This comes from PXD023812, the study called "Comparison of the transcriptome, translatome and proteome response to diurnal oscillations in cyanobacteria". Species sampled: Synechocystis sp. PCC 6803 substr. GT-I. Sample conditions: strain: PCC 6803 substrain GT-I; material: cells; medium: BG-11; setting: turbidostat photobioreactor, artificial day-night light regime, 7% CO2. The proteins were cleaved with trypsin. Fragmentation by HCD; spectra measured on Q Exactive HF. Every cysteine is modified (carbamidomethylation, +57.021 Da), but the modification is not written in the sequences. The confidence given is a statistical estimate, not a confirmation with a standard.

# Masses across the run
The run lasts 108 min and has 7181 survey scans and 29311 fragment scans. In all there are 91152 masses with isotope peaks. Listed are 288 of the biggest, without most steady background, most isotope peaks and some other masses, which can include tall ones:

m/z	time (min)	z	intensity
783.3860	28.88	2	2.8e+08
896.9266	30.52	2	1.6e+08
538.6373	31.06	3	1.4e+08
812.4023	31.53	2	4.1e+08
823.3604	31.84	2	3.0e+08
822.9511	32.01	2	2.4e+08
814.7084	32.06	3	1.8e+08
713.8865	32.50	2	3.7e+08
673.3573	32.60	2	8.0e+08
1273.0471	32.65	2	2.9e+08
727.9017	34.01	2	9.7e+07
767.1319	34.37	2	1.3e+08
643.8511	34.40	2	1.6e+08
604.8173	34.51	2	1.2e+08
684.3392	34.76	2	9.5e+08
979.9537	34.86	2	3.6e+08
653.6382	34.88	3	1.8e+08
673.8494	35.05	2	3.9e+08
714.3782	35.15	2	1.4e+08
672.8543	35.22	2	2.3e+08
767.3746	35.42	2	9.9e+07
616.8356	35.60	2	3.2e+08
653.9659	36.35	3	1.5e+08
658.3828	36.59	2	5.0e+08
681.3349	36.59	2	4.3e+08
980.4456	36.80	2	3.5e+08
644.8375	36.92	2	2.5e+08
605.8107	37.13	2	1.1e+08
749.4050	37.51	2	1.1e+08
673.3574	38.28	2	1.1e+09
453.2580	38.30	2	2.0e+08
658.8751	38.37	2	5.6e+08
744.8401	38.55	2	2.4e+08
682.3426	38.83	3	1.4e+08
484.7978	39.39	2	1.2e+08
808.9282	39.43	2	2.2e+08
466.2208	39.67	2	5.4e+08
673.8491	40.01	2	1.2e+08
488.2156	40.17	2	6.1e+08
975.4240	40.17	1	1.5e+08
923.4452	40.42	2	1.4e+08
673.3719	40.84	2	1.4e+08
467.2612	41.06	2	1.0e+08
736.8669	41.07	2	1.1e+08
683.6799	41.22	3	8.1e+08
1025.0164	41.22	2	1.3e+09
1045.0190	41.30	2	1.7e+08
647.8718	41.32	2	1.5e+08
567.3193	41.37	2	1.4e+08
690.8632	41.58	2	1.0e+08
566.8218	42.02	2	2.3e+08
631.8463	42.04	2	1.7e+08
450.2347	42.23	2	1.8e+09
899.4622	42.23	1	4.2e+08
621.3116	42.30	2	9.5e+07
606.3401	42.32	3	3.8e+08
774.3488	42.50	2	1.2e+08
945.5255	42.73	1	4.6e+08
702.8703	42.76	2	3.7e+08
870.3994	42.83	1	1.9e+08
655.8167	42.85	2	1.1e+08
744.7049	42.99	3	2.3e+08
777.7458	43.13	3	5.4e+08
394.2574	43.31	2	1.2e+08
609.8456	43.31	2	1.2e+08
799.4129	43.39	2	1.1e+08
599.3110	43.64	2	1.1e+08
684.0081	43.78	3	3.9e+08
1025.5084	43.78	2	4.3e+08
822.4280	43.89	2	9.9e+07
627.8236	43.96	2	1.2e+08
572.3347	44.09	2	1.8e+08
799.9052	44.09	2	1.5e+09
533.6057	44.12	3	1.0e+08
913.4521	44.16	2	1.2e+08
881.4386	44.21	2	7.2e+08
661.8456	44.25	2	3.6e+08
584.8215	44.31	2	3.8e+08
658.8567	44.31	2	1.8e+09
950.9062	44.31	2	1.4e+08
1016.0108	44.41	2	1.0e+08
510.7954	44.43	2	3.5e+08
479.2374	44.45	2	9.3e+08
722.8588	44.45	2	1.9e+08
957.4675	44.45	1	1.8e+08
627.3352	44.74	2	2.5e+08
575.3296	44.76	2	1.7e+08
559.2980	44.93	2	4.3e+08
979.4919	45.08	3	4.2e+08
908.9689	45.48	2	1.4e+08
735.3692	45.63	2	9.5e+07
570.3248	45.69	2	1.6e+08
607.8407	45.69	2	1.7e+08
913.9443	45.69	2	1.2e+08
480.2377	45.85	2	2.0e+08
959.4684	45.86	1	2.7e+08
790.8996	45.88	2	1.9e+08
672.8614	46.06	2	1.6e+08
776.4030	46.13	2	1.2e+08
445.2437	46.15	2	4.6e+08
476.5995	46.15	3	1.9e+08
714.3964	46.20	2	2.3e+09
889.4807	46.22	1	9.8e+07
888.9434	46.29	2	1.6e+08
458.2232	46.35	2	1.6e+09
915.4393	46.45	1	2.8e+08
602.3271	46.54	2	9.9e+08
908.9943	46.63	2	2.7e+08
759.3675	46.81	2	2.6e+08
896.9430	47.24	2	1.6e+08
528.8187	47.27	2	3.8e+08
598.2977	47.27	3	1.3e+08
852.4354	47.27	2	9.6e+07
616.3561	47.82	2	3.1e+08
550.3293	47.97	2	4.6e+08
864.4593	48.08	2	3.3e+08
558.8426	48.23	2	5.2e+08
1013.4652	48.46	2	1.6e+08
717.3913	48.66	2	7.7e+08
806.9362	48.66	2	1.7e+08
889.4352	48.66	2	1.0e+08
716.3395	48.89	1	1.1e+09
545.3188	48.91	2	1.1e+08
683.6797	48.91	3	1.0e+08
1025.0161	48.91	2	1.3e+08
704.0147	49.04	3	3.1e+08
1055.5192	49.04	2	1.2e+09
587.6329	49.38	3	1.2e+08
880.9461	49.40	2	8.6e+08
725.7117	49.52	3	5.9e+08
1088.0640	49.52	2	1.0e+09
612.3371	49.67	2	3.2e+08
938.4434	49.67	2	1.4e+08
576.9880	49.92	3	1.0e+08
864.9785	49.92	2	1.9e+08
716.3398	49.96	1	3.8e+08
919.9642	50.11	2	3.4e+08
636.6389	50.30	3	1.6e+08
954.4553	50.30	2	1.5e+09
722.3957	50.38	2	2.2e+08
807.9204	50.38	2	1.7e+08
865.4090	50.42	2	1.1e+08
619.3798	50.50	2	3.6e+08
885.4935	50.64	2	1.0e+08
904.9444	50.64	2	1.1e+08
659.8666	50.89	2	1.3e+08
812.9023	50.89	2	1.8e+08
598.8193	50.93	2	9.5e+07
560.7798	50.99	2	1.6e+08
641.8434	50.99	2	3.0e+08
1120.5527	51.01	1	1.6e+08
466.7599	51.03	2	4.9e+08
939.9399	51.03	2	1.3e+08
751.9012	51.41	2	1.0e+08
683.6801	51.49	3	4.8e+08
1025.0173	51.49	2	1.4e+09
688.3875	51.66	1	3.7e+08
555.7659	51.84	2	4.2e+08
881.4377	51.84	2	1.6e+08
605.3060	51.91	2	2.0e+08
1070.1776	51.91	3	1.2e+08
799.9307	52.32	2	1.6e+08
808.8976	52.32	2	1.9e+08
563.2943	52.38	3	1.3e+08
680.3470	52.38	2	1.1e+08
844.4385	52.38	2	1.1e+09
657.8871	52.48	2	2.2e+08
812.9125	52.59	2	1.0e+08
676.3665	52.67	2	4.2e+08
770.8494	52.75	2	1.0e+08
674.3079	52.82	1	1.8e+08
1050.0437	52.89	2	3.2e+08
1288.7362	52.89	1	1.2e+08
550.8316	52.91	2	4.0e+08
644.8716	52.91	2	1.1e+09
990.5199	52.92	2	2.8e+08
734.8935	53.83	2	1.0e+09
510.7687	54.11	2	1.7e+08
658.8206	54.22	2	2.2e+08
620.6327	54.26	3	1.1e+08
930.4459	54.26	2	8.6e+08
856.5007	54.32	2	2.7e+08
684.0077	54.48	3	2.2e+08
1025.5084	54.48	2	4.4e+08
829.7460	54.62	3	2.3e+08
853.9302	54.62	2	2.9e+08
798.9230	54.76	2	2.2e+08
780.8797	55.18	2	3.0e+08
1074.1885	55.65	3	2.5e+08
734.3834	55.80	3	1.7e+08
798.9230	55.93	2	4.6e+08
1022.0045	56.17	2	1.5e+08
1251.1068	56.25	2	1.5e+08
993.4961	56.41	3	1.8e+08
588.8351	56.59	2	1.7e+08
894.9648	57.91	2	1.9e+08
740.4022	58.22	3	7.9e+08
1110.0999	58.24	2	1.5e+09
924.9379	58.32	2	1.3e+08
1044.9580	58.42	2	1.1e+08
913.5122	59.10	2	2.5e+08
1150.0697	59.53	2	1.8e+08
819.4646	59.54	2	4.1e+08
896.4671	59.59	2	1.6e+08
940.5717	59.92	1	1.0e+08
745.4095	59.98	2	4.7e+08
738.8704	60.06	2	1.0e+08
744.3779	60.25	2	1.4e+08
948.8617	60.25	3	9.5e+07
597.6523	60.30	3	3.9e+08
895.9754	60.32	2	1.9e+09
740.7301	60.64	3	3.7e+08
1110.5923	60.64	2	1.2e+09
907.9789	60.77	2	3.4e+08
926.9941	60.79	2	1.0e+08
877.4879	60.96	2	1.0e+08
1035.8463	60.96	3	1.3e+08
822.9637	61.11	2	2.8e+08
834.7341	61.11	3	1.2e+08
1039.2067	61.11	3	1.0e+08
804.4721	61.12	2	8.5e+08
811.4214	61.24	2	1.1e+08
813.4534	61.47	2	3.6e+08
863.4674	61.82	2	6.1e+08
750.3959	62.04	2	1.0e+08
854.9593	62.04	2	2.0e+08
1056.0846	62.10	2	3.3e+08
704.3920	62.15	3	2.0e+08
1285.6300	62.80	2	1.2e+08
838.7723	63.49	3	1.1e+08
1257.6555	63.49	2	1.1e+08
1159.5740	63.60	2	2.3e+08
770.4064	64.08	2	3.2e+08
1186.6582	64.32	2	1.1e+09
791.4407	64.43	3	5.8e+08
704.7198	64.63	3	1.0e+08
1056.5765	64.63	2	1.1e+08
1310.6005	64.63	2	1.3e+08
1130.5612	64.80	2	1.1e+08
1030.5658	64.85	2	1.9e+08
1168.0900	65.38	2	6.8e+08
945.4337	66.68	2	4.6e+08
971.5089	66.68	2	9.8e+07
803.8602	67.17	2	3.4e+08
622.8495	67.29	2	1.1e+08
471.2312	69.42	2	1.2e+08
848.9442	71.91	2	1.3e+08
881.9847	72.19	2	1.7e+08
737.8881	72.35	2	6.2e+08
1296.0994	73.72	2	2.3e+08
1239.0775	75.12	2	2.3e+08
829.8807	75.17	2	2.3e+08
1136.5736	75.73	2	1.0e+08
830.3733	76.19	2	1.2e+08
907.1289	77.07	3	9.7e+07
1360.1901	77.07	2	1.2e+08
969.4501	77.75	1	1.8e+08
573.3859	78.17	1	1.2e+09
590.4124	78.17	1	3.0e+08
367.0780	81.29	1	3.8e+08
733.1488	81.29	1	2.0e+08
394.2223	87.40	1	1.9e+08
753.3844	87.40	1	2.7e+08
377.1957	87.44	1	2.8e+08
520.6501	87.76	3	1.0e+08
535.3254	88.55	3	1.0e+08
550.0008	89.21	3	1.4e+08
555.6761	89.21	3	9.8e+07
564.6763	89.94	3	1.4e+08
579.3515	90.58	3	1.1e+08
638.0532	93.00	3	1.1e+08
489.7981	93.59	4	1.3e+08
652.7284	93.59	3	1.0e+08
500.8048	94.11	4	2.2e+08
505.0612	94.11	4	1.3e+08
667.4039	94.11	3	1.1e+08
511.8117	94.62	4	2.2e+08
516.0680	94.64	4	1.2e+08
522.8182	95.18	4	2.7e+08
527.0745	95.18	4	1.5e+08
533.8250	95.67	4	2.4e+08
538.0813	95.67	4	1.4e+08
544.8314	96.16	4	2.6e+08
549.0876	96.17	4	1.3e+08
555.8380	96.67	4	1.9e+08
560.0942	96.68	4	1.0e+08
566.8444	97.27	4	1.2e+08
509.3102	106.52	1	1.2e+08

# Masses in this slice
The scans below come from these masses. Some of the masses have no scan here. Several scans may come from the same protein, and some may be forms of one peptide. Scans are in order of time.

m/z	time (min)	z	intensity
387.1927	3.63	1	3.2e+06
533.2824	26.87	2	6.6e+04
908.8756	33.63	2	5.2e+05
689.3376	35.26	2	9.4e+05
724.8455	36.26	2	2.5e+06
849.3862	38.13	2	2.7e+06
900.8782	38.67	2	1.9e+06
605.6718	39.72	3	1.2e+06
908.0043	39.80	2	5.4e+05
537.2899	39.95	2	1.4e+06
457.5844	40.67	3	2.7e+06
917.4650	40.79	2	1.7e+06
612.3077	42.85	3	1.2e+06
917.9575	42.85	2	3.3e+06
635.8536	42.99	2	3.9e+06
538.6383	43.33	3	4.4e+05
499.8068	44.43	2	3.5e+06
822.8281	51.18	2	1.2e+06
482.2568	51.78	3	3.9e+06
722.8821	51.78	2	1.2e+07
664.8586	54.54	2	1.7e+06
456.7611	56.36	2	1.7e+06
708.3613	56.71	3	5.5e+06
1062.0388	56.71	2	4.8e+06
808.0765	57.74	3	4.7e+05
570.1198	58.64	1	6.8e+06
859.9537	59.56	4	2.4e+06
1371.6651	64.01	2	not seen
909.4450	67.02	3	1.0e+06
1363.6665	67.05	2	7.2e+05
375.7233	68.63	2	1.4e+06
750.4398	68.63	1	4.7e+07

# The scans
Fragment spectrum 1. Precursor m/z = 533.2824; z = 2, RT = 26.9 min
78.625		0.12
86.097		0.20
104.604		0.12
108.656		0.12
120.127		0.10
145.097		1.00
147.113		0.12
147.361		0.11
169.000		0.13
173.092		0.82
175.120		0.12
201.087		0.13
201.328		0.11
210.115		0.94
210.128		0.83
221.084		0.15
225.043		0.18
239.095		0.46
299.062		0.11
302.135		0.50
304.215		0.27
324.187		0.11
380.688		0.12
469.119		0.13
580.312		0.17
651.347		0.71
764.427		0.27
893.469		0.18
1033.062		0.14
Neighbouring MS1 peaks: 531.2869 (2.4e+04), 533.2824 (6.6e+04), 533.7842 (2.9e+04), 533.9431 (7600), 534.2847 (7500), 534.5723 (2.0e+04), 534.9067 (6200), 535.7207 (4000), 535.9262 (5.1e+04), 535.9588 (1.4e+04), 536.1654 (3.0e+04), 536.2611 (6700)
Hits:
1. TAEIAGNYVK, near certain
Protein: Single-stranded DNA-binding protein 1 (ssb, Q55499)
Explained peaks: L/I immonium = 86.097, a2 = 145.097, y1 = 147.113, b2 = 173.092, AE internal = 201.087, b3 = 302.135, y5 = 580.312, y6 = 651.347, y7 = 764.427, y8 = 893.469

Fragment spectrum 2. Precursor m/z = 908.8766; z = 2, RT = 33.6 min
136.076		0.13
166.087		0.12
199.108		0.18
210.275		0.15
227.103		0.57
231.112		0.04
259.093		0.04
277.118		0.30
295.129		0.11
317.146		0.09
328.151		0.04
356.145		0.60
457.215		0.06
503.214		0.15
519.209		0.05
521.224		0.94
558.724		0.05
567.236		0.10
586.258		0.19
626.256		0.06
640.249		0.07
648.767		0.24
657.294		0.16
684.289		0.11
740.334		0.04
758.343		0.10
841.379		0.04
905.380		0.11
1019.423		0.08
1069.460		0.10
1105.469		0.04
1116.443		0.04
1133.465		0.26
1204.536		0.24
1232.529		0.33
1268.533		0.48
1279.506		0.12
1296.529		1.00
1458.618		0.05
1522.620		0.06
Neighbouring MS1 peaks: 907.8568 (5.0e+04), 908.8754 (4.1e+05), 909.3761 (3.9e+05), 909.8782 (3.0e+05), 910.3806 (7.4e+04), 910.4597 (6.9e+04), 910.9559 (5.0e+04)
Hits:
1. RDNAEATM[Oxidation]NNYPEEF, near certain
Protein: Single-stranded DNA-binding protein 1 (ssb, Q55499)
Explained peaks: Y immonium = 136.076, y1 = 166.087, PE-CO internal = 199.108, PE internal = 227.103, EE internal = 259.093, y2-H2O = 277.118, y2 = 295.129, PEE internal = 356.145, b4 = 457.215, y4-H2O = 503.214, YPEE internal = 519.209, y4 = 521.224, b10-NH3(2+) = 558.724, b10(2+) = 567.236, b5 = 586.258, b11-NH3(2+) = 640.249, b11(2+) = 648.767, b6 = 657.294, y5 = 684.289, b7-H2O = 740.334, b7 = 758.343, b8-CH4SO = 841.379, b8 = 905.380, b9 = 1019.423, b10-CH4SO = 1069.460, a10 = 1105.469, b10-NH3 = 1116.443, b10 = 1133.465, b11-CH4SO = 1232.529, a11 = 1268.533, b11-NH3 = 1279.506, b11 = 1296.529, b13-CH4SO = 1458.618, b13 = 1522.620

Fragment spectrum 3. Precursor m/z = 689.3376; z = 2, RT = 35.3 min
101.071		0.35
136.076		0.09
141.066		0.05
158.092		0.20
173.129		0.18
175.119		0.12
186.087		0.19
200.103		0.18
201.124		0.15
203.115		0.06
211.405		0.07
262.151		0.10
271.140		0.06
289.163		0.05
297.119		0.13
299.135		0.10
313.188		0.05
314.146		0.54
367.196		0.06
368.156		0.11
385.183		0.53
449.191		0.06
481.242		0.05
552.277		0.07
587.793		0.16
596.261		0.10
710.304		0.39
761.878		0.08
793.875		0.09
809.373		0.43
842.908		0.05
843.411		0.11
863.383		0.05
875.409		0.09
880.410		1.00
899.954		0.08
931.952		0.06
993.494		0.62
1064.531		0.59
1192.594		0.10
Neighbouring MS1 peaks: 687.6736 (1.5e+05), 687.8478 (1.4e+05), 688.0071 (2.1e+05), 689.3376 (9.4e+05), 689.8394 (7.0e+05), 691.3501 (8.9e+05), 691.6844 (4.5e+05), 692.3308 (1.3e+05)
Hits:
1. NAQAIAVNFCNR, near certain
Protein: Slr1218 protein (slr1218, P73461)
Explained peaks: Q immonium = 101.071, a2 = 158.092, y1 = 175.119, b2 = 186.087, AQ internal = 200.103, AQA internal = 271.140, y2 = 289.163, b3-NH3 = 297.119, QAI internal = 313.188, b3 = 314.146, b4-NH3 = 368.156, b4 = 385.183, y3 = 449.191, b5-NH3 = 481.242, b6-NH3 = 552.277, y4 = 596.261, y5 = 710.304, y6 = 809.373, y7-NH3 = 863.383, y7 = 880.410, y8 = 993.494, y9 = 1064.531, y10 = 1192.594

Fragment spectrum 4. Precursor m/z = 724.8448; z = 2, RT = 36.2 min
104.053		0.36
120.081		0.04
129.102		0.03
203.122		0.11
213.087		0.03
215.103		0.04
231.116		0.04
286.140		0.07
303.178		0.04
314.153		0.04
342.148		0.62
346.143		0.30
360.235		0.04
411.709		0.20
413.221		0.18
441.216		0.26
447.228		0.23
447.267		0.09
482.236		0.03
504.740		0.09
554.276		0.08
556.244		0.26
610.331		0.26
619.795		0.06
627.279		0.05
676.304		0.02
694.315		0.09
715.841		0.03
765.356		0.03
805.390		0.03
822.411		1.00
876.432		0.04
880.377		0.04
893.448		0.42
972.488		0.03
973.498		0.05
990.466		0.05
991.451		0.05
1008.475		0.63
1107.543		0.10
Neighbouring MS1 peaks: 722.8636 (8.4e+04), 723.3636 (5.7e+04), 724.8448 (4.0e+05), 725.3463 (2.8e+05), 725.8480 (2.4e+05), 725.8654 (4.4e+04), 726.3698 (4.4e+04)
Hits:
1. [Gln->pyro-Glu]-QVMVDAPDYSGRK, near certain
Protein: ATP-dependent zinc metalloprotease FtsH 2 (ftsH2, Q55700)
Explained peaks: M immonium = 104.053, y1-H2O = 129.102, VM-CO internal = 203.122, PD internal = 213.087, VD internal = 215.103, VM internal = 231.116, VDA internal = 286.140, a3 = 314.153, b3 = 342.148, MVD internal = 346.143, y3 = 360.235, y7(2+) = 411.709, a4 = 413.221, b4 = 441.216, y8(2+) = 447.228, y4 = 447.267, y9(2+) = 504.740, y10(2+) = 554.276, b5 = 556.244, y5 = 610.331, y11(2+) = 619.795, b6 = 627.279, PDYSGR internal = 676.304, precursor-H2O(2+) = 715.841, y7-NH3 = 805.390, y7 = 822.411, y8 = 893.448, y9-H2O = 990.466, y9-NH3 = 991.451, y9 = 1008.475, y10 = 1107.543

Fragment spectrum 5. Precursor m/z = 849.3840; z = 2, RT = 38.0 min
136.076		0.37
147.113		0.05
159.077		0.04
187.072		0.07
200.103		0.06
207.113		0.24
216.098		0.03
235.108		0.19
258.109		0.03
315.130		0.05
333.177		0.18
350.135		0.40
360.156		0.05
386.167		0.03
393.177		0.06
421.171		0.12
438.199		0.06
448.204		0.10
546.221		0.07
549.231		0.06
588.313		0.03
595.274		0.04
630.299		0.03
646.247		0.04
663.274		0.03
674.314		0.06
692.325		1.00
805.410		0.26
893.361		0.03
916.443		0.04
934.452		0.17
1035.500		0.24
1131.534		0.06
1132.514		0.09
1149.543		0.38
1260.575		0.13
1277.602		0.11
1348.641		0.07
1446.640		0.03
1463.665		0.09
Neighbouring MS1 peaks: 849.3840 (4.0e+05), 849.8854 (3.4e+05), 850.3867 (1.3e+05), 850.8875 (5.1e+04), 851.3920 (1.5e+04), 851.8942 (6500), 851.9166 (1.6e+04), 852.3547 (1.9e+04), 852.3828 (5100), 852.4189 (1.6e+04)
Hits:
1. YADAQNTELPFDGEK, near certain
Protein: Leucine--tRNA ligase (leuS, P73274)
Explained peaks: Y immonium = 136.076, y1 = 147.113, AD-CO internal = 159.077, AD internal = 187.072, AQ internal = 200.103, a2 = 207.113, NT internal = 216.098, b2 = 235.108, ADA internal = 258.109, DAQ internal = 315.130, y3 = 333.177, b3 = 350.135, PFD internal = 360.156, ADAQ internal = 386.167, a4 = 393.177, b4 = 421.171, y4 = 448.204, PFDGE internal = 546.221, b5 = 549.231, y5 = 595.274, y11-H2O(2+) = 630.299, b6-NH3 = 646.247, b6 = 663.274, y6-H2O = 674.314, y6 = 692.325, y7 = 805.410, b8 = 893.361, y8-H2O = 916.443, y8 = 934.452, y9 = 1035.500, y10-H2O = 1131.534, y10-NH3 = 1132.514, y10 = 1149.543, y11-NH3 = 1260.575, y11 = 1277.602, y12 = 1348.641, y13-NH3 = 1446.640, y13 = 1463.665

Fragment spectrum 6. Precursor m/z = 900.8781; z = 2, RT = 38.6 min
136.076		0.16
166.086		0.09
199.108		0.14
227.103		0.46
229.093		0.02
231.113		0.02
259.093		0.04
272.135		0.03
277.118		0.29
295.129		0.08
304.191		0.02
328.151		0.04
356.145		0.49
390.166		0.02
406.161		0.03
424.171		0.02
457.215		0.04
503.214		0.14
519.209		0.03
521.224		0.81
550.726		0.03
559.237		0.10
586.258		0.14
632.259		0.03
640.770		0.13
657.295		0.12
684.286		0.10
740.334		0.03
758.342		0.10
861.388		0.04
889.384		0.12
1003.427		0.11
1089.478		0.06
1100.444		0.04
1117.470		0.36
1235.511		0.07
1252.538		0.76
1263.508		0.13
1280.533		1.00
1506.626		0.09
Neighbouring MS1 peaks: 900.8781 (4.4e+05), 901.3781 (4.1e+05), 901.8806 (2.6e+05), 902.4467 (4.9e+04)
Against scan 2, this peptide measures about 16.00 Da lighter. Shared peaks include that scan's b4, b5, b6, b7, y1, y2, y4 and y5. Moved by the same mass, divided by the ion's charge: that scan's b8 to 889.384, b9 to 1003.427, b10 to 1117.470, b10(2+) to 559.237, b11 to 1280.533.
Hits:
1. RDNAEATMNNYPEEF, near certain
Protein: Single-stranded DNA-binding protein 1 (ssb, Q55499)
Explained peaks: Y immonium = 136.076, y1 = 166.086, PE-CO internal = 199.108, PE internal = 227.103, NN internal = 229.093, EE internal = 259.093, b2 = 272.135, y2-H2O = 277.118, y2 = 295.129, PEE internal = 356.145, YPE internal = 390.166, y3-H2O = 406.161, y3 = 424.171, b4 = 457.215, y4-H2O = 503.214, YPEE internal = 519.209, y4 = 521.224, b10-NH3(2+) = 550.726, b10(2+) = 559.237, b5 = 586.258, b11-NH3(2+) = 632.259, b11(2+) = 640.770, b6 = 657.295, y5 = 684.286, b7-H2O = 740.334, b7 = 758.342, a8 = 861.388, b8 = 889.384, b9 = 1003.427, a10 = 1089.478, b10-NH3 = 1100.444, b10 = 1117.470, a11 = 1252.538, b11-NH3 = 1263.508, b11 = 1280.533, b13 = 1506.626

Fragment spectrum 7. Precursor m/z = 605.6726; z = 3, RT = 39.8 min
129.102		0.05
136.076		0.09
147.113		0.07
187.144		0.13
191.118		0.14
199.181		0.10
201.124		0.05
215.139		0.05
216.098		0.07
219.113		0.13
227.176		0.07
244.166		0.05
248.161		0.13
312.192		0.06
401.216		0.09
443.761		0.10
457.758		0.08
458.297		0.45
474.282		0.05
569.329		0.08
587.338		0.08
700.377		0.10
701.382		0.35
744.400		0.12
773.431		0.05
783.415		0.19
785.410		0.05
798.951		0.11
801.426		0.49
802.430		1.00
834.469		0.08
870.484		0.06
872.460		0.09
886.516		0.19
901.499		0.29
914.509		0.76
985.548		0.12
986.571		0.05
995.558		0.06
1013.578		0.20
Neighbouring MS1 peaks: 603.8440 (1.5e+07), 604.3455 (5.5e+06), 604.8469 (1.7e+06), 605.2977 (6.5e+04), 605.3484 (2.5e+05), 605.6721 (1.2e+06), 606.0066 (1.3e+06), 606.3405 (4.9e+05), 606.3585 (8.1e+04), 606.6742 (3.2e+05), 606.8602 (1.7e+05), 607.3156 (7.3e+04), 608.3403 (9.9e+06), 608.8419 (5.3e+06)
Hits:
1. FAVRPETLVTNEPLTK, near certain
Protein: Leucine--tRNA ligase (leuS, P73274)
Explained peaks: y1-H2O = 129.102, y1 = 147.113, TL-CO internal = 187.144, a2 = 191.118, VT internal = 201.124, TL internal = 215.139, TN internal = 216.098, b2 = 219.113, y2 = 248.161, PLT internal = 312.192, b7(2+) = 401.216, b8(2+) = 457.758, y4 = 458.297, b4 = 474.282, y5-H2O = 569.329, y5 = 587.338, b6 = 700.377, y6 = 701.382, a7 = 773.431, b7-H2O = 783.415, y7-NH3 = 785.410, y14(2+) = 798.951, b7 = 801.426, y7 = 802.430, y15(2+) = 834.469, a8 = 886.516, y8 = 901.499, b8 = 914.509, b9-H2O = 995.558, b9 = 1013.578

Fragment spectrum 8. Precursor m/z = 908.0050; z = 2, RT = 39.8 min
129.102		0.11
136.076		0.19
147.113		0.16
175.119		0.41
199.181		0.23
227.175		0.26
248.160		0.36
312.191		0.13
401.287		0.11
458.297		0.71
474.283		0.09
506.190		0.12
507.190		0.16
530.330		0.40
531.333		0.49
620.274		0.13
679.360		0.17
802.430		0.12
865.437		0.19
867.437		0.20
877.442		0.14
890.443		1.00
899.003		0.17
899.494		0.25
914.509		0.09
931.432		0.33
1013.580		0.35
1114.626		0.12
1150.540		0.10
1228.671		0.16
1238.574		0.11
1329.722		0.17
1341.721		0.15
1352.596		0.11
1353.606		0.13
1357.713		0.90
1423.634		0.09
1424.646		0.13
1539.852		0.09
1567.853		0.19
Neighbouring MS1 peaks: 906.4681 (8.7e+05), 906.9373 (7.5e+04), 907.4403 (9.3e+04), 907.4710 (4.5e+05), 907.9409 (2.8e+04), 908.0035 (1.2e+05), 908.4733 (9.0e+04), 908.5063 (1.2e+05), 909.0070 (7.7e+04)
The same neutral mass as scan 7, in a different charge state and at about the same time. Recurring here: scan 7's b4, b8, b9, y1, y2, y4 and y7.
Hits:
1. FAVRPETLVTNEPLTK, near certain
Protein: Leucine--tRNA ligase (leuS, P73274)
Explained peaks: y1-H2O = 129.102, y1 = 147.113, y2 = 248.160, PLT internal = 312.191, y4 = 458.297, b4 = 474.283, b12(2+) = 679.360, y7 = 802.430, precursor-H2O(2+) = 899.003, precursor-NH3(2+) = 899.494, b8 = 914.509, b9 = 1013.580, b10 = 1114.626, b11 = 1228.671, a12 = 1329.722, y12 = 1341.721, b12 = 1357.713, a14 = 1539.852, b14 = 1567.853

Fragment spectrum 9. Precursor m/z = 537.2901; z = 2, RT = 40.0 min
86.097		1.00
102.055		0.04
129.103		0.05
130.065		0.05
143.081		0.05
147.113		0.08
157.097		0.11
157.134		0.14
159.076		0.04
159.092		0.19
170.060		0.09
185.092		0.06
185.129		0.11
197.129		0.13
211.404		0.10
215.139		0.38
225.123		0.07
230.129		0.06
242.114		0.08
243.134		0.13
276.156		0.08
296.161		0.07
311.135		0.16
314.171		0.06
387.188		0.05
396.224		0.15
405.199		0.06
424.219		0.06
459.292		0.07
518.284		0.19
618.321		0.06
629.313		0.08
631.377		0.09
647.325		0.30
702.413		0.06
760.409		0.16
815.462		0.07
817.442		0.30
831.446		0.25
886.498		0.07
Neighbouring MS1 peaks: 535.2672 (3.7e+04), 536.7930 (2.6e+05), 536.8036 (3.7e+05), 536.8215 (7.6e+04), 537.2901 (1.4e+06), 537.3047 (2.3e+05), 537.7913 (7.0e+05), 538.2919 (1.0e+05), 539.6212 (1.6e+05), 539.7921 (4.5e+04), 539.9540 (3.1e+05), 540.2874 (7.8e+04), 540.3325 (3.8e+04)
Hits:
1. ELALELEEK, near certain
Protein: Probable ATP-dependent transporter slr0075 (slr0075, Q55791)
Explained peaks: L/I immonium = 86.097, a1 = 102.055, y1-H2O = 129.103, y1 = 147.113, LA-CO internal = 157.134, LA internal = 185.129, a2 = 215.139, b2-H2O = 225.123, b2 = 243.134, y2 = 276.156, b3-H2O = 296.161, b3 = 314.171, y3-H2O = 387.188, y3 = 405.199, y4 = 518.284, y5-H2O = 629.313, y5 = 647.325, y6 = 760.409, y7 = 831.446

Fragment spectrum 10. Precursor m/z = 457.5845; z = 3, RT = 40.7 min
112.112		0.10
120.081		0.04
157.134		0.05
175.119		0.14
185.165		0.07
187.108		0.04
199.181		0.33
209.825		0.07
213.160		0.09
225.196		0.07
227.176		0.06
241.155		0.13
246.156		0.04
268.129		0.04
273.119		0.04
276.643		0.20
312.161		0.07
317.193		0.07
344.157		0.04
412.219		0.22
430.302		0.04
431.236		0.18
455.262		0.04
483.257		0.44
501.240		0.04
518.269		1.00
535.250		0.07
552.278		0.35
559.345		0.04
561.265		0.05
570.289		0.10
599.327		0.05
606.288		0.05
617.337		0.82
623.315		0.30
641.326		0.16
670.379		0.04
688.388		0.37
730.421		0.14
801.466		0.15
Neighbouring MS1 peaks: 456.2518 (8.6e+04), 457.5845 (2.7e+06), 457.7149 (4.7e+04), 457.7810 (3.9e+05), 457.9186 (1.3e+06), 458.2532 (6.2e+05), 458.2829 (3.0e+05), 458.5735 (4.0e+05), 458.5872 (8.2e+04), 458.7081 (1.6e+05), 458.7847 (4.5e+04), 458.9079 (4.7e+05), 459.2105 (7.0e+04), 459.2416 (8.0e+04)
Hits: no peptide assigned

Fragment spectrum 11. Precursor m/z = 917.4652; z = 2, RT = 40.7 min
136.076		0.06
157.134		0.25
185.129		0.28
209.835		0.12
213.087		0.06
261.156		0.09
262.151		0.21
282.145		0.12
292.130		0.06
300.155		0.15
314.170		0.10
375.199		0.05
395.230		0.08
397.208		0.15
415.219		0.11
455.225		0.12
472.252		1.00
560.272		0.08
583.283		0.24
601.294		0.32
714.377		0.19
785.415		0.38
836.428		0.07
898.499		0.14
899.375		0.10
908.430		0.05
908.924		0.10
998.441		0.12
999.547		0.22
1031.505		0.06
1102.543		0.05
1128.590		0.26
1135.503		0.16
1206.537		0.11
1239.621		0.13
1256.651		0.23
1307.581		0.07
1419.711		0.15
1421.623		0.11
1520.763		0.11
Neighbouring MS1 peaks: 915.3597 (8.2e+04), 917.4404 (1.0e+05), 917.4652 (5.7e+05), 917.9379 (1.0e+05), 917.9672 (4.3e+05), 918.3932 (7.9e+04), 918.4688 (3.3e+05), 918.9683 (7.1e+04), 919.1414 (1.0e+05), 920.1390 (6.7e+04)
Hits:
1. ALETYQETLAIEPNNK, near certain
Protein: Ycf37 gene product (ycf37, Q55551)
Explained peaks: Y immonium = 136.076, a2 = 157.134, b2 = 185.129, y2 = 261.156, YQ internal = 292.130, b3 = 314.170, y3 = 375.199, b4-H2O = 397.208, b4 = 415.219, y4-NH3 = 455.225, y4 = 472.252, b5-H2O = 560.272, y5-H2O = 583.283, y5 = 601.294, y6 = 714.377, y7 = 785.415, y8 = 898.499, y9 = 999.547, b9-H2O = 1031.505, b10-H2O = 1102.543, y10 = 1128.590, y11-NH3 = 1239.621, y11 = 1256.651, y12 = 1419.711, y13 = 1520.763

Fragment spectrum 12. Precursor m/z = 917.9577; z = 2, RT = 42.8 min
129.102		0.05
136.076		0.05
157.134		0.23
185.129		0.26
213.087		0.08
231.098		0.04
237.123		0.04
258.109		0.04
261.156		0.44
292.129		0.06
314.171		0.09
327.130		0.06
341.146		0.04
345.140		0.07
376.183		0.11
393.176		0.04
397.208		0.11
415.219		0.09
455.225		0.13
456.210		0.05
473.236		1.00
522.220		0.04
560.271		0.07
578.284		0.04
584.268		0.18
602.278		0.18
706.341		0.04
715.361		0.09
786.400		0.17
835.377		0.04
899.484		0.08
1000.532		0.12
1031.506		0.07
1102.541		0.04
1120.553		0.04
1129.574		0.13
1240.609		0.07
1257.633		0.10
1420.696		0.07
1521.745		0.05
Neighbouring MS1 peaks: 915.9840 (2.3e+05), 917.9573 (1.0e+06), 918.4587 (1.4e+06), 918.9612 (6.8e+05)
Compared with scan 11, the neutral mass is about 0.99 Da heavier. Recurring here: scan 11's b2, b3, b4 and y2. Moved by the same mass: scan 11's y3 to 376.183, y4 to 473.236, y5 to 602.278, y6 to 715.361, y7 to 786.400.
Hits:
1. ALETYQETLAIEPN[Deamidated]NK, very likely
2. ALETYQETLAIEPNN[Deamidated]K, long shot
Protein: Ycf37 gene product (ycf37, Q55551)
Explained peaks (first sequence): y1-H2O = 129.102, Y immonium = 136.076, a2 = 157.134, b2 = 185.129, PN[Deamidated] internal = 213.087, ET internal = 231.098, QE internal = 258.109, y2 = 261.156, YQ internal = 292.129, b3 = 314.171, PN[Deamidated]N internal = 327.130, y3 = 376.183, TYQ internal = 393.176, b4-H2O = 397.208, b4 = 415.219, y4-H2O = 455.225, y4-NH3 = 456.210, y4 = 473.236, ETYQ internal = 522.220, b5-H2O = 560.271, b5 = 578.284, y5-H2O = 584.268, y5 = 602.278, b6 = 706.341, y6 = 715.361, y7 = 786.400, b7 = 835.377, y8 = 899.484, y9 = 1000.532, b9-H2O = 1031.506, b10-H2O = 1102.541, b10 = 1120.553, y10 = 1129.574, y11-NH3 = 1240.609, y11 = 1257.633, y12 = 1420.696, y13 = 1521.745

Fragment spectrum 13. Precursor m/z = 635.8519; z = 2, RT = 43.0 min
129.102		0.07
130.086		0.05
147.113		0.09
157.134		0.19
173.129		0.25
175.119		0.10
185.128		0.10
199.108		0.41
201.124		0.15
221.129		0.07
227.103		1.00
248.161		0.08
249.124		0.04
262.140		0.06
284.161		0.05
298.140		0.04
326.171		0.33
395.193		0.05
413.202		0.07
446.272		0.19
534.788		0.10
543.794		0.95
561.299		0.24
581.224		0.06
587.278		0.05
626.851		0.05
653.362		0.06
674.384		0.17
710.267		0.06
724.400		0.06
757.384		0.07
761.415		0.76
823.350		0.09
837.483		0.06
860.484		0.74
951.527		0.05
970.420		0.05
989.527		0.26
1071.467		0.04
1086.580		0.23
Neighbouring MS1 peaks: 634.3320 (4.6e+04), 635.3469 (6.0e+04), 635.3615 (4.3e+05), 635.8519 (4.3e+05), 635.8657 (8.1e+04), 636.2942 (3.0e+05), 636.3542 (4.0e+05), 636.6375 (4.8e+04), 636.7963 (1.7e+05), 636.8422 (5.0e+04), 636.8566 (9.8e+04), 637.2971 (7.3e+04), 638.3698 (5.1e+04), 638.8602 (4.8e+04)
Hits:
1. LAPEVSIDSIAR, near certain
Protein: ATP-dependent zinc metalloprotease FtsH 2 (ftsH2, Q55700)
Explained peaks: a2 = 157.134, SI-CO internal = 173.129, y1 = 175.119, b2 = 185.128, PE-CO internal = 199.108, SI internal = 201.124, PE internal = 227.103, APE internal = 298.140, PEV internal = 326.171, PEVS internal = 413.202, y4 = 446.272, y10-H2O(2+) = 534.788, y10(2+) = 543.794, y5 = 561.299, precursor-H2O(2+) = 626.851, y6 = 674.384, y7 = 761.415, y8 = 860.484, y9 = 989.527, y10 = 1086.580

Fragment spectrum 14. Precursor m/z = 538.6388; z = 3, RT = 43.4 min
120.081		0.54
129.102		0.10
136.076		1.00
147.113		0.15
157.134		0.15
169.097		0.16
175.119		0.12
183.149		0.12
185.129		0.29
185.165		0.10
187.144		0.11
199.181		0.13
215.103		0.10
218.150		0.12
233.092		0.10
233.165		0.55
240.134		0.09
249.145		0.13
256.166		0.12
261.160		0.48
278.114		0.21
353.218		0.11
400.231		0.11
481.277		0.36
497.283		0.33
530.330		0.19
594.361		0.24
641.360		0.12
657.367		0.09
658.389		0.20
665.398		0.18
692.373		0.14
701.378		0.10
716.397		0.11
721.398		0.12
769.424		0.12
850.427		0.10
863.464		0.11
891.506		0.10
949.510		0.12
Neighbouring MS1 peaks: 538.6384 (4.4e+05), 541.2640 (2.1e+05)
Hits:
1. PALAQIAYQQGAAIAK, near certain
Protein: NADH dehydrogenase (ndh, P74614)
Explained peaks: y1-H2O = 129.102, Y immonium = 136.076, y1 = 147.113, b2 = 169.097, y2 = 218.150, ALA internal = 256.166, b4 = 353.218, b5 = 481.277, y6 = 530.330, b6 = 594.361, y7-NH3 = 641.360, y7 = 658.389, b7 = 665.398, y8-NH3 = 769.424, y9 = 949.510

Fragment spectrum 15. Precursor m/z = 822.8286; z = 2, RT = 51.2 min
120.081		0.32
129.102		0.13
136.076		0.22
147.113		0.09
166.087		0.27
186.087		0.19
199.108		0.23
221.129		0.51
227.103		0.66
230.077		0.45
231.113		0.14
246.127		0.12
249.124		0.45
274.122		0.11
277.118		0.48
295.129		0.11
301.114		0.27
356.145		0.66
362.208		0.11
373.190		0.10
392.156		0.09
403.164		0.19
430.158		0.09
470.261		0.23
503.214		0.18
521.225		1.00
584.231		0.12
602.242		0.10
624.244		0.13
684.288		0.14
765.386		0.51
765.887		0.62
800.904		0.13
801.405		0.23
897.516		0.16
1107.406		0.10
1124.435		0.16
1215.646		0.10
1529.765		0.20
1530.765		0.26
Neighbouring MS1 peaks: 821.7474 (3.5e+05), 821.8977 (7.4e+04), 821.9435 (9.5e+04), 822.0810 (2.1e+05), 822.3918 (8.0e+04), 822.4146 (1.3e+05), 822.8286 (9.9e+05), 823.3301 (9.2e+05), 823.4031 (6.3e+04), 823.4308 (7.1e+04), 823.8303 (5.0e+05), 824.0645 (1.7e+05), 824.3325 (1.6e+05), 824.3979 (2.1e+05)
Relative to scan 6, this peptide measures about 156.10 Da lighter. The peaks in common include that scan's y1, y2, y4 and y5. Moved by the same mass: scan 6's b4 to 301.114 (b3 here), b5 to 430.158 (b4 here), b7 to 602.242 (b6 here), b11 to 1124.435 (b10 here).
Hits:
1. DNAEATMNNYPEEF, near certain
Protein: Single-stranded DNA-binding protein 1 (ssb, Q55499)
Explained peaks: F immonium = 120.081, Y immonium = 136.076, y1 = 166.087, b2 = 230.077, y2-H2O = 277.118, y2 = 295.129, b3 = 301.114, PEE internal = 356.145, NNY internal = 392.156, b4 = 430.158, y4-H2O = 503.214, y4 = 521.225, b6-H2O = 584.231, b6 = 602.242, y5 = 684.288, b10-NH3 = 1107.406, b10 = 1124.435

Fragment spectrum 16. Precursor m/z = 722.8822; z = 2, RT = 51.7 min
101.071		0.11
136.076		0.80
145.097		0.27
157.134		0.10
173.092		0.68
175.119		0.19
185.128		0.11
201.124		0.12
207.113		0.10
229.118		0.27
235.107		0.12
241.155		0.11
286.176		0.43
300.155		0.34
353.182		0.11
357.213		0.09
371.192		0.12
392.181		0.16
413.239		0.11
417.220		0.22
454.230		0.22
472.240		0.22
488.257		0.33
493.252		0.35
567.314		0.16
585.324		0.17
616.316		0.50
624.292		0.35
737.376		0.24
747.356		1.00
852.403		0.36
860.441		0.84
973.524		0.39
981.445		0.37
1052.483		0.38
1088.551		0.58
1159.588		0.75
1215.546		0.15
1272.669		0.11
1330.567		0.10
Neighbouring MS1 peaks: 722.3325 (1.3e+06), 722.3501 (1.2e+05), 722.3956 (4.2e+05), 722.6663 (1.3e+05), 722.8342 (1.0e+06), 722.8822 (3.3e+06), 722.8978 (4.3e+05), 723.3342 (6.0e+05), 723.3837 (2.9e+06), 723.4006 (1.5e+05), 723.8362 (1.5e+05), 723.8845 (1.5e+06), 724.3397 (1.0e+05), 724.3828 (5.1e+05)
Hits:
1. TAIADLLMQANQR, near certain
Protein: Ssl1533 protein (ssl1533, P74778)
Explained peaks: Q immonium = 101.071, a2 = 145.097, AI-CO internal = 157.134, b2 = 173.092, y1 = 175.119, AI internal = 185.128, DL-CO internal = 201.124, DL internal = 229.118, b3 = 286.176, IAD internal = 300.155, b4 = 357.213, AIAD internal = 371.192, IADL internal = 413.239, y3 = 417.220, b5-H2O = 454.230, b5 = 472.240, y4 = 488.257, b6-H2O = 567.314, b6 = 585.324, y5 = 616.316, y6 = 747.356, y7 = 860.441, y8 = 973.524, y9 = 1088.551, y10 = 1159.588, y11 = 1272.669

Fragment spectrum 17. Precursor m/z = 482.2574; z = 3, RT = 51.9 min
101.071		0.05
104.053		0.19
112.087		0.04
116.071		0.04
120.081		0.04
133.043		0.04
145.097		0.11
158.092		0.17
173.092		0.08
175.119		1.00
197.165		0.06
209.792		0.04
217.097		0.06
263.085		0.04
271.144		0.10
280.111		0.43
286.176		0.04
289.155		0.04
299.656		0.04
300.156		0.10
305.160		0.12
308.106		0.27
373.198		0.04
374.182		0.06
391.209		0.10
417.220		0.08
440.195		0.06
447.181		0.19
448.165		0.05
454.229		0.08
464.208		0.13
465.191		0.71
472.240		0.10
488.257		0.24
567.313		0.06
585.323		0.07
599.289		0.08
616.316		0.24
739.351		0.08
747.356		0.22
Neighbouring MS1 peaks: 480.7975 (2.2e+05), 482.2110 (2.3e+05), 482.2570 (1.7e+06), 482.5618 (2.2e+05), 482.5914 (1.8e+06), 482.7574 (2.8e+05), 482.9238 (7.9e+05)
The same neutral mass as scan 16, at another charge and at about the same time. Recurring here: scan 16's b3, b5, b6, y1, y3, y4, y5 and y6.
Hits:
1. TAIADLLMQANQR, near certain
Protein: Ssl1533 protein (ssl1533, P74778)
Explained peaks: Q immonium = 101.071, M immonium = 104.053, R-NH3 immonium = 112.087, a2 = 145.097, y1-NH3 = 158.092, b2 = 173.092, y1 = 175.119, b3 = 286.176, IAD internal = 300.156, y6(2+) = 374.182, y3 = 417.220, b5-H2O = 454.229, b5 = 472.240, y4 = 488.257, b6-H2O = 567.313, b6 = 585.323, y5-NH3 = 599.289, y5 = 616.316, y6 = 747.356

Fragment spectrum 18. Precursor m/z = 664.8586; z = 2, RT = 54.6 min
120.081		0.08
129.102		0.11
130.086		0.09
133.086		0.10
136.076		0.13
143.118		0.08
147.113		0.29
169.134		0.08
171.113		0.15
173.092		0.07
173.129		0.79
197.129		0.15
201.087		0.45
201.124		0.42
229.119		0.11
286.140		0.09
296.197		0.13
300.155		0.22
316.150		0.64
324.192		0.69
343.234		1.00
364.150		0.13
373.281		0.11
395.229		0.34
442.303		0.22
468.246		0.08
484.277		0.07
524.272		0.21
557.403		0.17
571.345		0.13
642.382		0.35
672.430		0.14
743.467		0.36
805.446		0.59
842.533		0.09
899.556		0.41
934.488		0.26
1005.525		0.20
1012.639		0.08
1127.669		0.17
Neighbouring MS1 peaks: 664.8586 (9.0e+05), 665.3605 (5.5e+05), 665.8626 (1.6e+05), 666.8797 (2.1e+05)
Hits:
1. [Gln->pyro-Glu]-QIVAEYAEVPVK, near certain
Protein: ATP-dependent zinc metalloprotease FtsH 2 (ftsH2, Q55700)
Explained peaks: y1-H2O = 129.102, y1-NH3 = 130.086, Y immonium = 136.076, VA-CO internal = 143.118, y1 = 147.113, VA internal = 171.113, AE-CO internal = 173.092, a2 = 197.129, AE internal = 201.087, EV-CO internal = 201.124, EV internal = 229.119, a3 = 296.197, VAE internal = 300.155, b3 = 324.192, y3 = 343.234, AEY internal = 364.150, b4 = 395.229, y4 = 442.303, b5 = 524.272, y5 = 571.345, y6 = 642.382, y7 = 805.446, y8 = 934.488, y9 = 1005.525

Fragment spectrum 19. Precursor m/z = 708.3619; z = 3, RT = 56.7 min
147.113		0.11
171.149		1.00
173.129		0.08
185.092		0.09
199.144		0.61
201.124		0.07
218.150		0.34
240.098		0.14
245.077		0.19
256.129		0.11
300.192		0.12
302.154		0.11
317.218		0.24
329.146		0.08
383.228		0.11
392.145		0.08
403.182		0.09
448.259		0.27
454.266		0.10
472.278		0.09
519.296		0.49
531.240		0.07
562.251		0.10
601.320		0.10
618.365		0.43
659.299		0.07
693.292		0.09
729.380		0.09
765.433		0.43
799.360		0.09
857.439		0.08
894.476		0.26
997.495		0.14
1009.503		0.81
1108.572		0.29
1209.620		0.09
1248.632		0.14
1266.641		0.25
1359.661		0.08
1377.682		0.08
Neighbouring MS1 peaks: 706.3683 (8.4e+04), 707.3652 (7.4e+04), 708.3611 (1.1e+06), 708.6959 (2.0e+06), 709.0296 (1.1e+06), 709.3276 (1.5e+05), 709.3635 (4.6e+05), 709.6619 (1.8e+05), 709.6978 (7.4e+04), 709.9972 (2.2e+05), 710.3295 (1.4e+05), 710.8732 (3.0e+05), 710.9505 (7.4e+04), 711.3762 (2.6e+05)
Hits:
1. VVTTAEQQGTVDEFVAMVAK, near certain
Protein: Leucine--tRNA ligase (leuS, P73274)
Explained peaks: y1 = 147.113, a2 = 171.149, b2 = 199.144, y2-NH3 = 201.124, y2 = 218.150, DE internal = 245.077, b3 = 300.192, VAM internal = 302.154, y3 = 317.218, AEQ internal = 329.146, b4-H2O = 383.228, DEF internal = 392.145, TTAE internal = 403.182, y4 = 448.259, b5-H2O = 454.266, b5 = 472.278, y5 = 519.296, b6 = 601.320, y6 = 618.365, b7 = 729.380, y7 = 765.433, b8 = 857.439, y8 = 894.476, b10-H2O = 997.495, y9 = 1009.503, y10 = 1108.572, y11 = 1209.620, y12-H2O = 1248.632, y12 = 1266.641, y13-NH3 = 1377.682

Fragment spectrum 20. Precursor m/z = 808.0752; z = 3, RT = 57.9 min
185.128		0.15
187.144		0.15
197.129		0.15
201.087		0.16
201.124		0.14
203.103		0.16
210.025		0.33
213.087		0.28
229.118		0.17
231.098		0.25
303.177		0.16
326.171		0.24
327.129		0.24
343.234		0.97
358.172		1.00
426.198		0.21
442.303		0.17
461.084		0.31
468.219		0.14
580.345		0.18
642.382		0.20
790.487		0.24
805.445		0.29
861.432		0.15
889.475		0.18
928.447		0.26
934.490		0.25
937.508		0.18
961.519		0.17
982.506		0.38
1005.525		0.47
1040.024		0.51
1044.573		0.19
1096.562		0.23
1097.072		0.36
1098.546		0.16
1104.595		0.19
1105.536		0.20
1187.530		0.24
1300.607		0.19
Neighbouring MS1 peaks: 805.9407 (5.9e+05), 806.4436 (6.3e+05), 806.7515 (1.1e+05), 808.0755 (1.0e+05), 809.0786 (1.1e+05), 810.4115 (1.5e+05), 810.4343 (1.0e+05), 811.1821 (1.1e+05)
Against scan 18, the neutral mass is about 1093.50 Da heavier. The peaks in common include scan 18's y3, y4, y6, y7, y8 and y9.
Hits:
1. ETIDGEEFRQIVAEYAEVPVK, near certain
Protein: ATP-dependent zinc metalloprotease FtsH 2 (ftsH2, Q55700)
Explained peaks: VP internal = 197.129, AE internal = 201.087, ID-CO internal = 201.124, a2 = 203.103, b2-H2O = 213.087, ID internal = 229.118, b2 = 231.098, b3-H2O = 326.171, y3 = 343.234, y4 = 442.303, y6 = 642.382, y7 = 805.445, y15(2+) = 889.475, y8 = 934.490, y17(2+) = 982.506, y9 = 1005.525, y18(2+) = 1040.024, y19(2+) = 1096.562, y19(2+)+i = 1097.072, y10 = 1104.595, b10-H2O = 1187.530, b11-H2O = 1300.607

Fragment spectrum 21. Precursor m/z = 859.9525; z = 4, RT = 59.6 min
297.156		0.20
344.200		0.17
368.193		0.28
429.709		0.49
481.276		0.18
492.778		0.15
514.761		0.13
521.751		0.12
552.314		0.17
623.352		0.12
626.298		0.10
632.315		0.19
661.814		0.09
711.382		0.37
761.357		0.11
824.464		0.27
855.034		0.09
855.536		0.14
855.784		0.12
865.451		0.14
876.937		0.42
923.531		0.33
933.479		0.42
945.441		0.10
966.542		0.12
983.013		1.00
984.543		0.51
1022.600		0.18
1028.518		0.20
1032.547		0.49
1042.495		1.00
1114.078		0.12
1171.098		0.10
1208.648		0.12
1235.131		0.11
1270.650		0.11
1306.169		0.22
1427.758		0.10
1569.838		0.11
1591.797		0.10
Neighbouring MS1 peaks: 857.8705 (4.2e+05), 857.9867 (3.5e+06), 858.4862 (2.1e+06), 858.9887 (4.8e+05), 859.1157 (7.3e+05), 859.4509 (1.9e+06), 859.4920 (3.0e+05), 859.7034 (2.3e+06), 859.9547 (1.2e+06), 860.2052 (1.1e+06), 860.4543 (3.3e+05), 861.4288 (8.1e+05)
Hits:
1. VMIPAQAIAAGANYVVIGRPITADPSPEAAWER with an M+2 precursor, near certain
Protein: Orotidine 5'-phosphate decarboxylase (pyrF, P73761)
Explained peaks: PAQ internal = 297.156, b3 = 344.200, PAQA internal = 368.193, y7(2+) = 429.709, PAQAI internal = 481.276, y9(2+) = 521.751, PAQAIA internal = 552.314, y5 = 632.315, b7 = 711.382, y6 = 761.357, b8 = 824.464, y16(2+) = 876.937, y17(2+) = 933.479, y8 = 945.441, b10 = 966.542, y18(2+) = 983.013, y19(2+) = 1032.547, y9 = 1042.495, y20(2+) = 1114.078, y21(2+) = 1171.098, b13 = 1208.648, y23(2+) = 1235.131, y24(2+) = 1270.650, y25(2+) = 1306.169, b16 = 1569.838

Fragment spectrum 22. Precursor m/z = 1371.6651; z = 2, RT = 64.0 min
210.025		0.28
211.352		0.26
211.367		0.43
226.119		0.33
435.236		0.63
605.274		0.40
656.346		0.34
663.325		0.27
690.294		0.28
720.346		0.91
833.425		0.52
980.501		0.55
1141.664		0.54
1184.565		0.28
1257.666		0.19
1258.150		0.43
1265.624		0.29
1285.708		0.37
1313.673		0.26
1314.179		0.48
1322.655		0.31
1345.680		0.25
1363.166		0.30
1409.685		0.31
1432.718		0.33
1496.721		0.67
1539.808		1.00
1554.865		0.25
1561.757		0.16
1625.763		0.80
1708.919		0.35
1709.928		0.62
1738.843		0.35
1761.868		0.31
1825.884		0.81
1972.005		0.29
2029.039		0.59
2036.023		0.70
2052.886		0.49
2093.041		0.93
Hits:
1. FGMSNLGPISLESSGGEVFLGGGLM[Oxidation]NR, near certain
Protein: ATP-dependent zinc metalloprotease FtsH 2 (ftsH2, Q55700)
Explained peaks: y7-CH4SO = 656.346, y6 = 663.325, b7-NH3 = 690.294, y7 = 720.346, y8 = 833.425, y9 = 980.501, y12 = 1265.624, y13 = 1322.655, precursor-NH3(2+) = 1363.166, y14 = 1409.685, y15-CH4SO = 1432.718, y15 = 1496.721, y16-CH4SO = 1561.757, y16 = 1625.763, y17 = 1738.843, y18 = 1825.884, y21-CH4SO = 2029.039, y20 = 2036.023, y21 = 2093.041

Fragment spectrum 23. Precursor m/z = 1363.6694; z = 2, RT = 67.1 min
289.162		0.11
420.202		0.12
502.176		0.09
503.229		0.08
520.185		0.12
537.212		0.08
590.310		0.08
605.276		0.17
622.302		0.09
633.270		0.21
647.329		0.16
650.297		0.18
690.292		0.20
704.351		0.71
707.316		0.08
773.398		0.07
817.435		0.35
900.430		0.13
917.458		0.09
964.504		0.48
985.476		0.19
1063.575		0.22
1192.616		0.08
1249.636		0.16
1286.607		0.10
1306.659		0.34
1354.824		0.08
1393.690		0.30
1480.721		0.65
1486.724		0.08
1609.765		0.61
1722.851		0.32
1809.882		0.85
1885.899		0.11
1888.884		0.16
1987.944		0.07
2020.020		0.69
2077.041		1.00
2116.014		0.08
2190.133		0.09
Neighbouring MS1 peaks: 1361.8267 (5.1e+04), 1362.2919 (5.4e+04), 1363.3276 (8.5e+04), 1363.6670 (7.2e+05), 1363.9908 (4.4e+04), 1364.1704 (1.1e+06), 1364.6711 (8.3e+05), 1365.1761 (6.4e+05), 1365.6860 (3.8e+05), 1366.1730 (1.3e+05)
Relative to scan 22, the neutral mass is about 15.99 Da lighter. Moved by the same mass: that scan's y6 to 647.329, y7 to 704.351, y8 to 817.435, y9 to 964.504, y12 to 1249.636.
Hits:
1. FGMSNLGPISLESSGGEVFLGGGLMNR, near certain
Protein: ATP-dependent zinc metalloprotease FtsH 2 (ftsH2, Q55700)
Explained peaks: y2 = 289.162, y3 = 420.202, b5-NH3 = 520.185, b5 = 537.212, y5 = 590.310, a6 = 622.302, b6-NH3 = 633.270, y6 = 647.329, b6 = 650.297, b7-NH3 = 690.292, y7 = 704.351, b7 = 707.316, y8 = 817.435, b9-NH3 = 900.430, b9 = 917.458, y9 = 964.504, y10 = 1063.575, y11 = 1192.616, y12 = 1249.636, y13 = 1306.659, y14 = 1393.690, y15 = 1480.721, y16 = 1609.765, y17 = 1722.851, y18 = 1809.882, y20 = 2020.020, y21 = 2077.041, y22 = 2190.133

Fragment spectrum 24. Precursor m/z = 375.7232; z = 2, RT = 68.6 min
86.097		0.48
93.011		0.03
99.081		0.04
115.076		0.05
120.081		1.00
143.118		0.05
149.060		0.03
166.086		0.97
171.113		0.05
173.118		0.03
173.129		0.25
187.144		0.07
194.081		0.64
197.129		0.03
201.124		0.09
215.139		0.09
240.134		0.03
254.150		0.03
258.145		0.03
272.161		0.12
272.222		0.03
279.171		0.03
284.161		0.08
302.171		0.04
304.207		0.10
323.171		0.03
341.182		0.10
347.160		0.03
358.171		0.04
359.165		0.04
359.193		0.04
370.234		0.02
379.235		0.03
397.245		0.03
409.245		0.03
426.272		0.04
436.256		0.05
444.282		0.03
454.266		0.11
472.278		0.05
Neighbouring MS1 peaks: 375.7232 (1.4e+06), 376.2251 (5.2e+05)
Hits:
1. SLTLGLF, very likely
Protein: Cytochrome b6-f complex subunit 4 (petD, P27589)
Explained peaks: L/I immonium = 86.097, F immonium = 120.081, LG-CO internal = 143.118, y1 = 166.086, LG internal = 171.113, a2 = 173.129, LT-CO internal = 187.144, LT-H2O internal = 197.129, b2 = 201.124, LT internal = 215.139, TLG-H2O internal = 254.150, TLG internal = 272.161, y2 = 279.171, b3-H2O = 284.161, b3 = 302.171, b4-H2O = 397.245, a5 = 444.282, b5-H2O = 454.266, b5 = 472.278

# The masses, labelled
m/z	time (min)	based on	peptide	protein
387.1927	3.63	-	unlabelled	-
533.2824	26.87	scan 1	TAEIAGNYVK	ssb
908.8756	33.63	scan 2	RDNAEATM[Oxidation]NNYPEEF	ssb
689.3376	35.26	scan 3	NAQAIAVNFCNR	Slr1218 protein (P73461)
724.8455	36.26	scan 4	[Gln->pyro-Glu]-QVMVDAPDYSGRK	ftsH2
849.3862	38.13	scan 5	YADAQNTELPFDGEK	leuS
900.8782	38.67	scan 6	RDNAEATMNNYPEEF	ssb
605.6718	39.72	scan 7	FAVRPETLVTNEPLTK	leuS
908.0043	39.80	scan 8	FAVRPETLVTNEPLTK	leuS
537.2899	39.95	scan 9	ELALELEEK	slr0075
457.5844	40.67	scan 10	unlabelled	-
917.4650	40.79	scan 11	ALETYQETLAIEPNNK	ycf37
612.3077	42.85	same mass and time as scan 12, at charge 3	ALETYQETLAIEPN[Deamidated]NK (site uncertain)	ycf37
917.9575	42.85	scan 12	ALETYQETLAIEPN[Deamidated]NK (site uncertain)	ycf37
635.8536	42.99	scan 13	LAPEVSIDSIAR	ftsH2
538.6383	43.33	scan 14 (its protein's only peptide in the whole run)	PALAQIAYQQGAAIAK	ndh (rests on one peptide)
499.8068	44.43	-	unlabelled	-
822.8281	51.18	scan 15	DNAEATMNNYPEEF	ssb
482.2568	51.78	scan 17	TAIADLLMQANQR	Ssl1533 protein (P74778)
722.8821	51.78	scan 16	TAIADLLMQANQR	Ssl1533 protein (P74778)
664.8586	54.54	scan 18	[Gln->pyro-Glu]-QIVAEYAEVPVK	ftsH2
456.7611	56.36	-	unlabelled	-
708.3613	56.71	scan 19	VVTTAEQQGTVDEFVAMVAK	leuS
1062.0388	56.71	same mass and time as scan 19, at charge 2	VVTTAEQQGTVDEFVAMVAK	leuS
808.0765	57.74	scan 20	ETIDGEEFRQIVAEYAEVPVK	ftsH2
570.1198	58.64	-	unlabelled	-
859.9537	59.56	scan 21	VMIPAQAIAAGANYVVIGRPITADPSPEAAWER with an M+2 precursor	pyrF
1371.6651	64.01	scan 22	FGMSNLGPISLESSGGEVFLGGGLM[Oxidation]NR	ftsH2
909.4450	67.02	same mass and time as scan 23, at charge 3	FGMSNLGPISLESSGGEVFLGGGLMNR	ftsH2
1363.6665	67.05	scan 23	FGMSNLGPISLESSGGEVFLGGGLMNR	ftsH2
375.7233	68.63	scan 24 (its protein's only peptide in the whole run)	SLTLGLF	petD (rests on one peptide)
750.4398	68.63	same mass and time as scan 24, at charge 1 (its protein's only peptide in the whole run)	SLTLGLF	petD (rests on one peptide)

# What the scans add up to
- Scans 1, 2, 6 and 15: 3 peptides of Single-stranded DNA-binding protein 1 (ssb, Q55499). These scans cover residues 56-65 and 107-121 of its 121 residues.
- Scans 4, 13, 18, 20, 22 and 23: 5 peptides of ATP-dependent zinc metalloprotease FtsH 2 (ftsH2, Q55700). These scans cover residues 336-348, 360-371, 526-552 and 600-620 of its 627 residues.
- Scans 5, 7, 8 and 19: 3 peptides of Leucine--tRNA ligase (leuS, P73274). These scans cover residues 271-290, 510-524 and 692-707 of its 869 residues.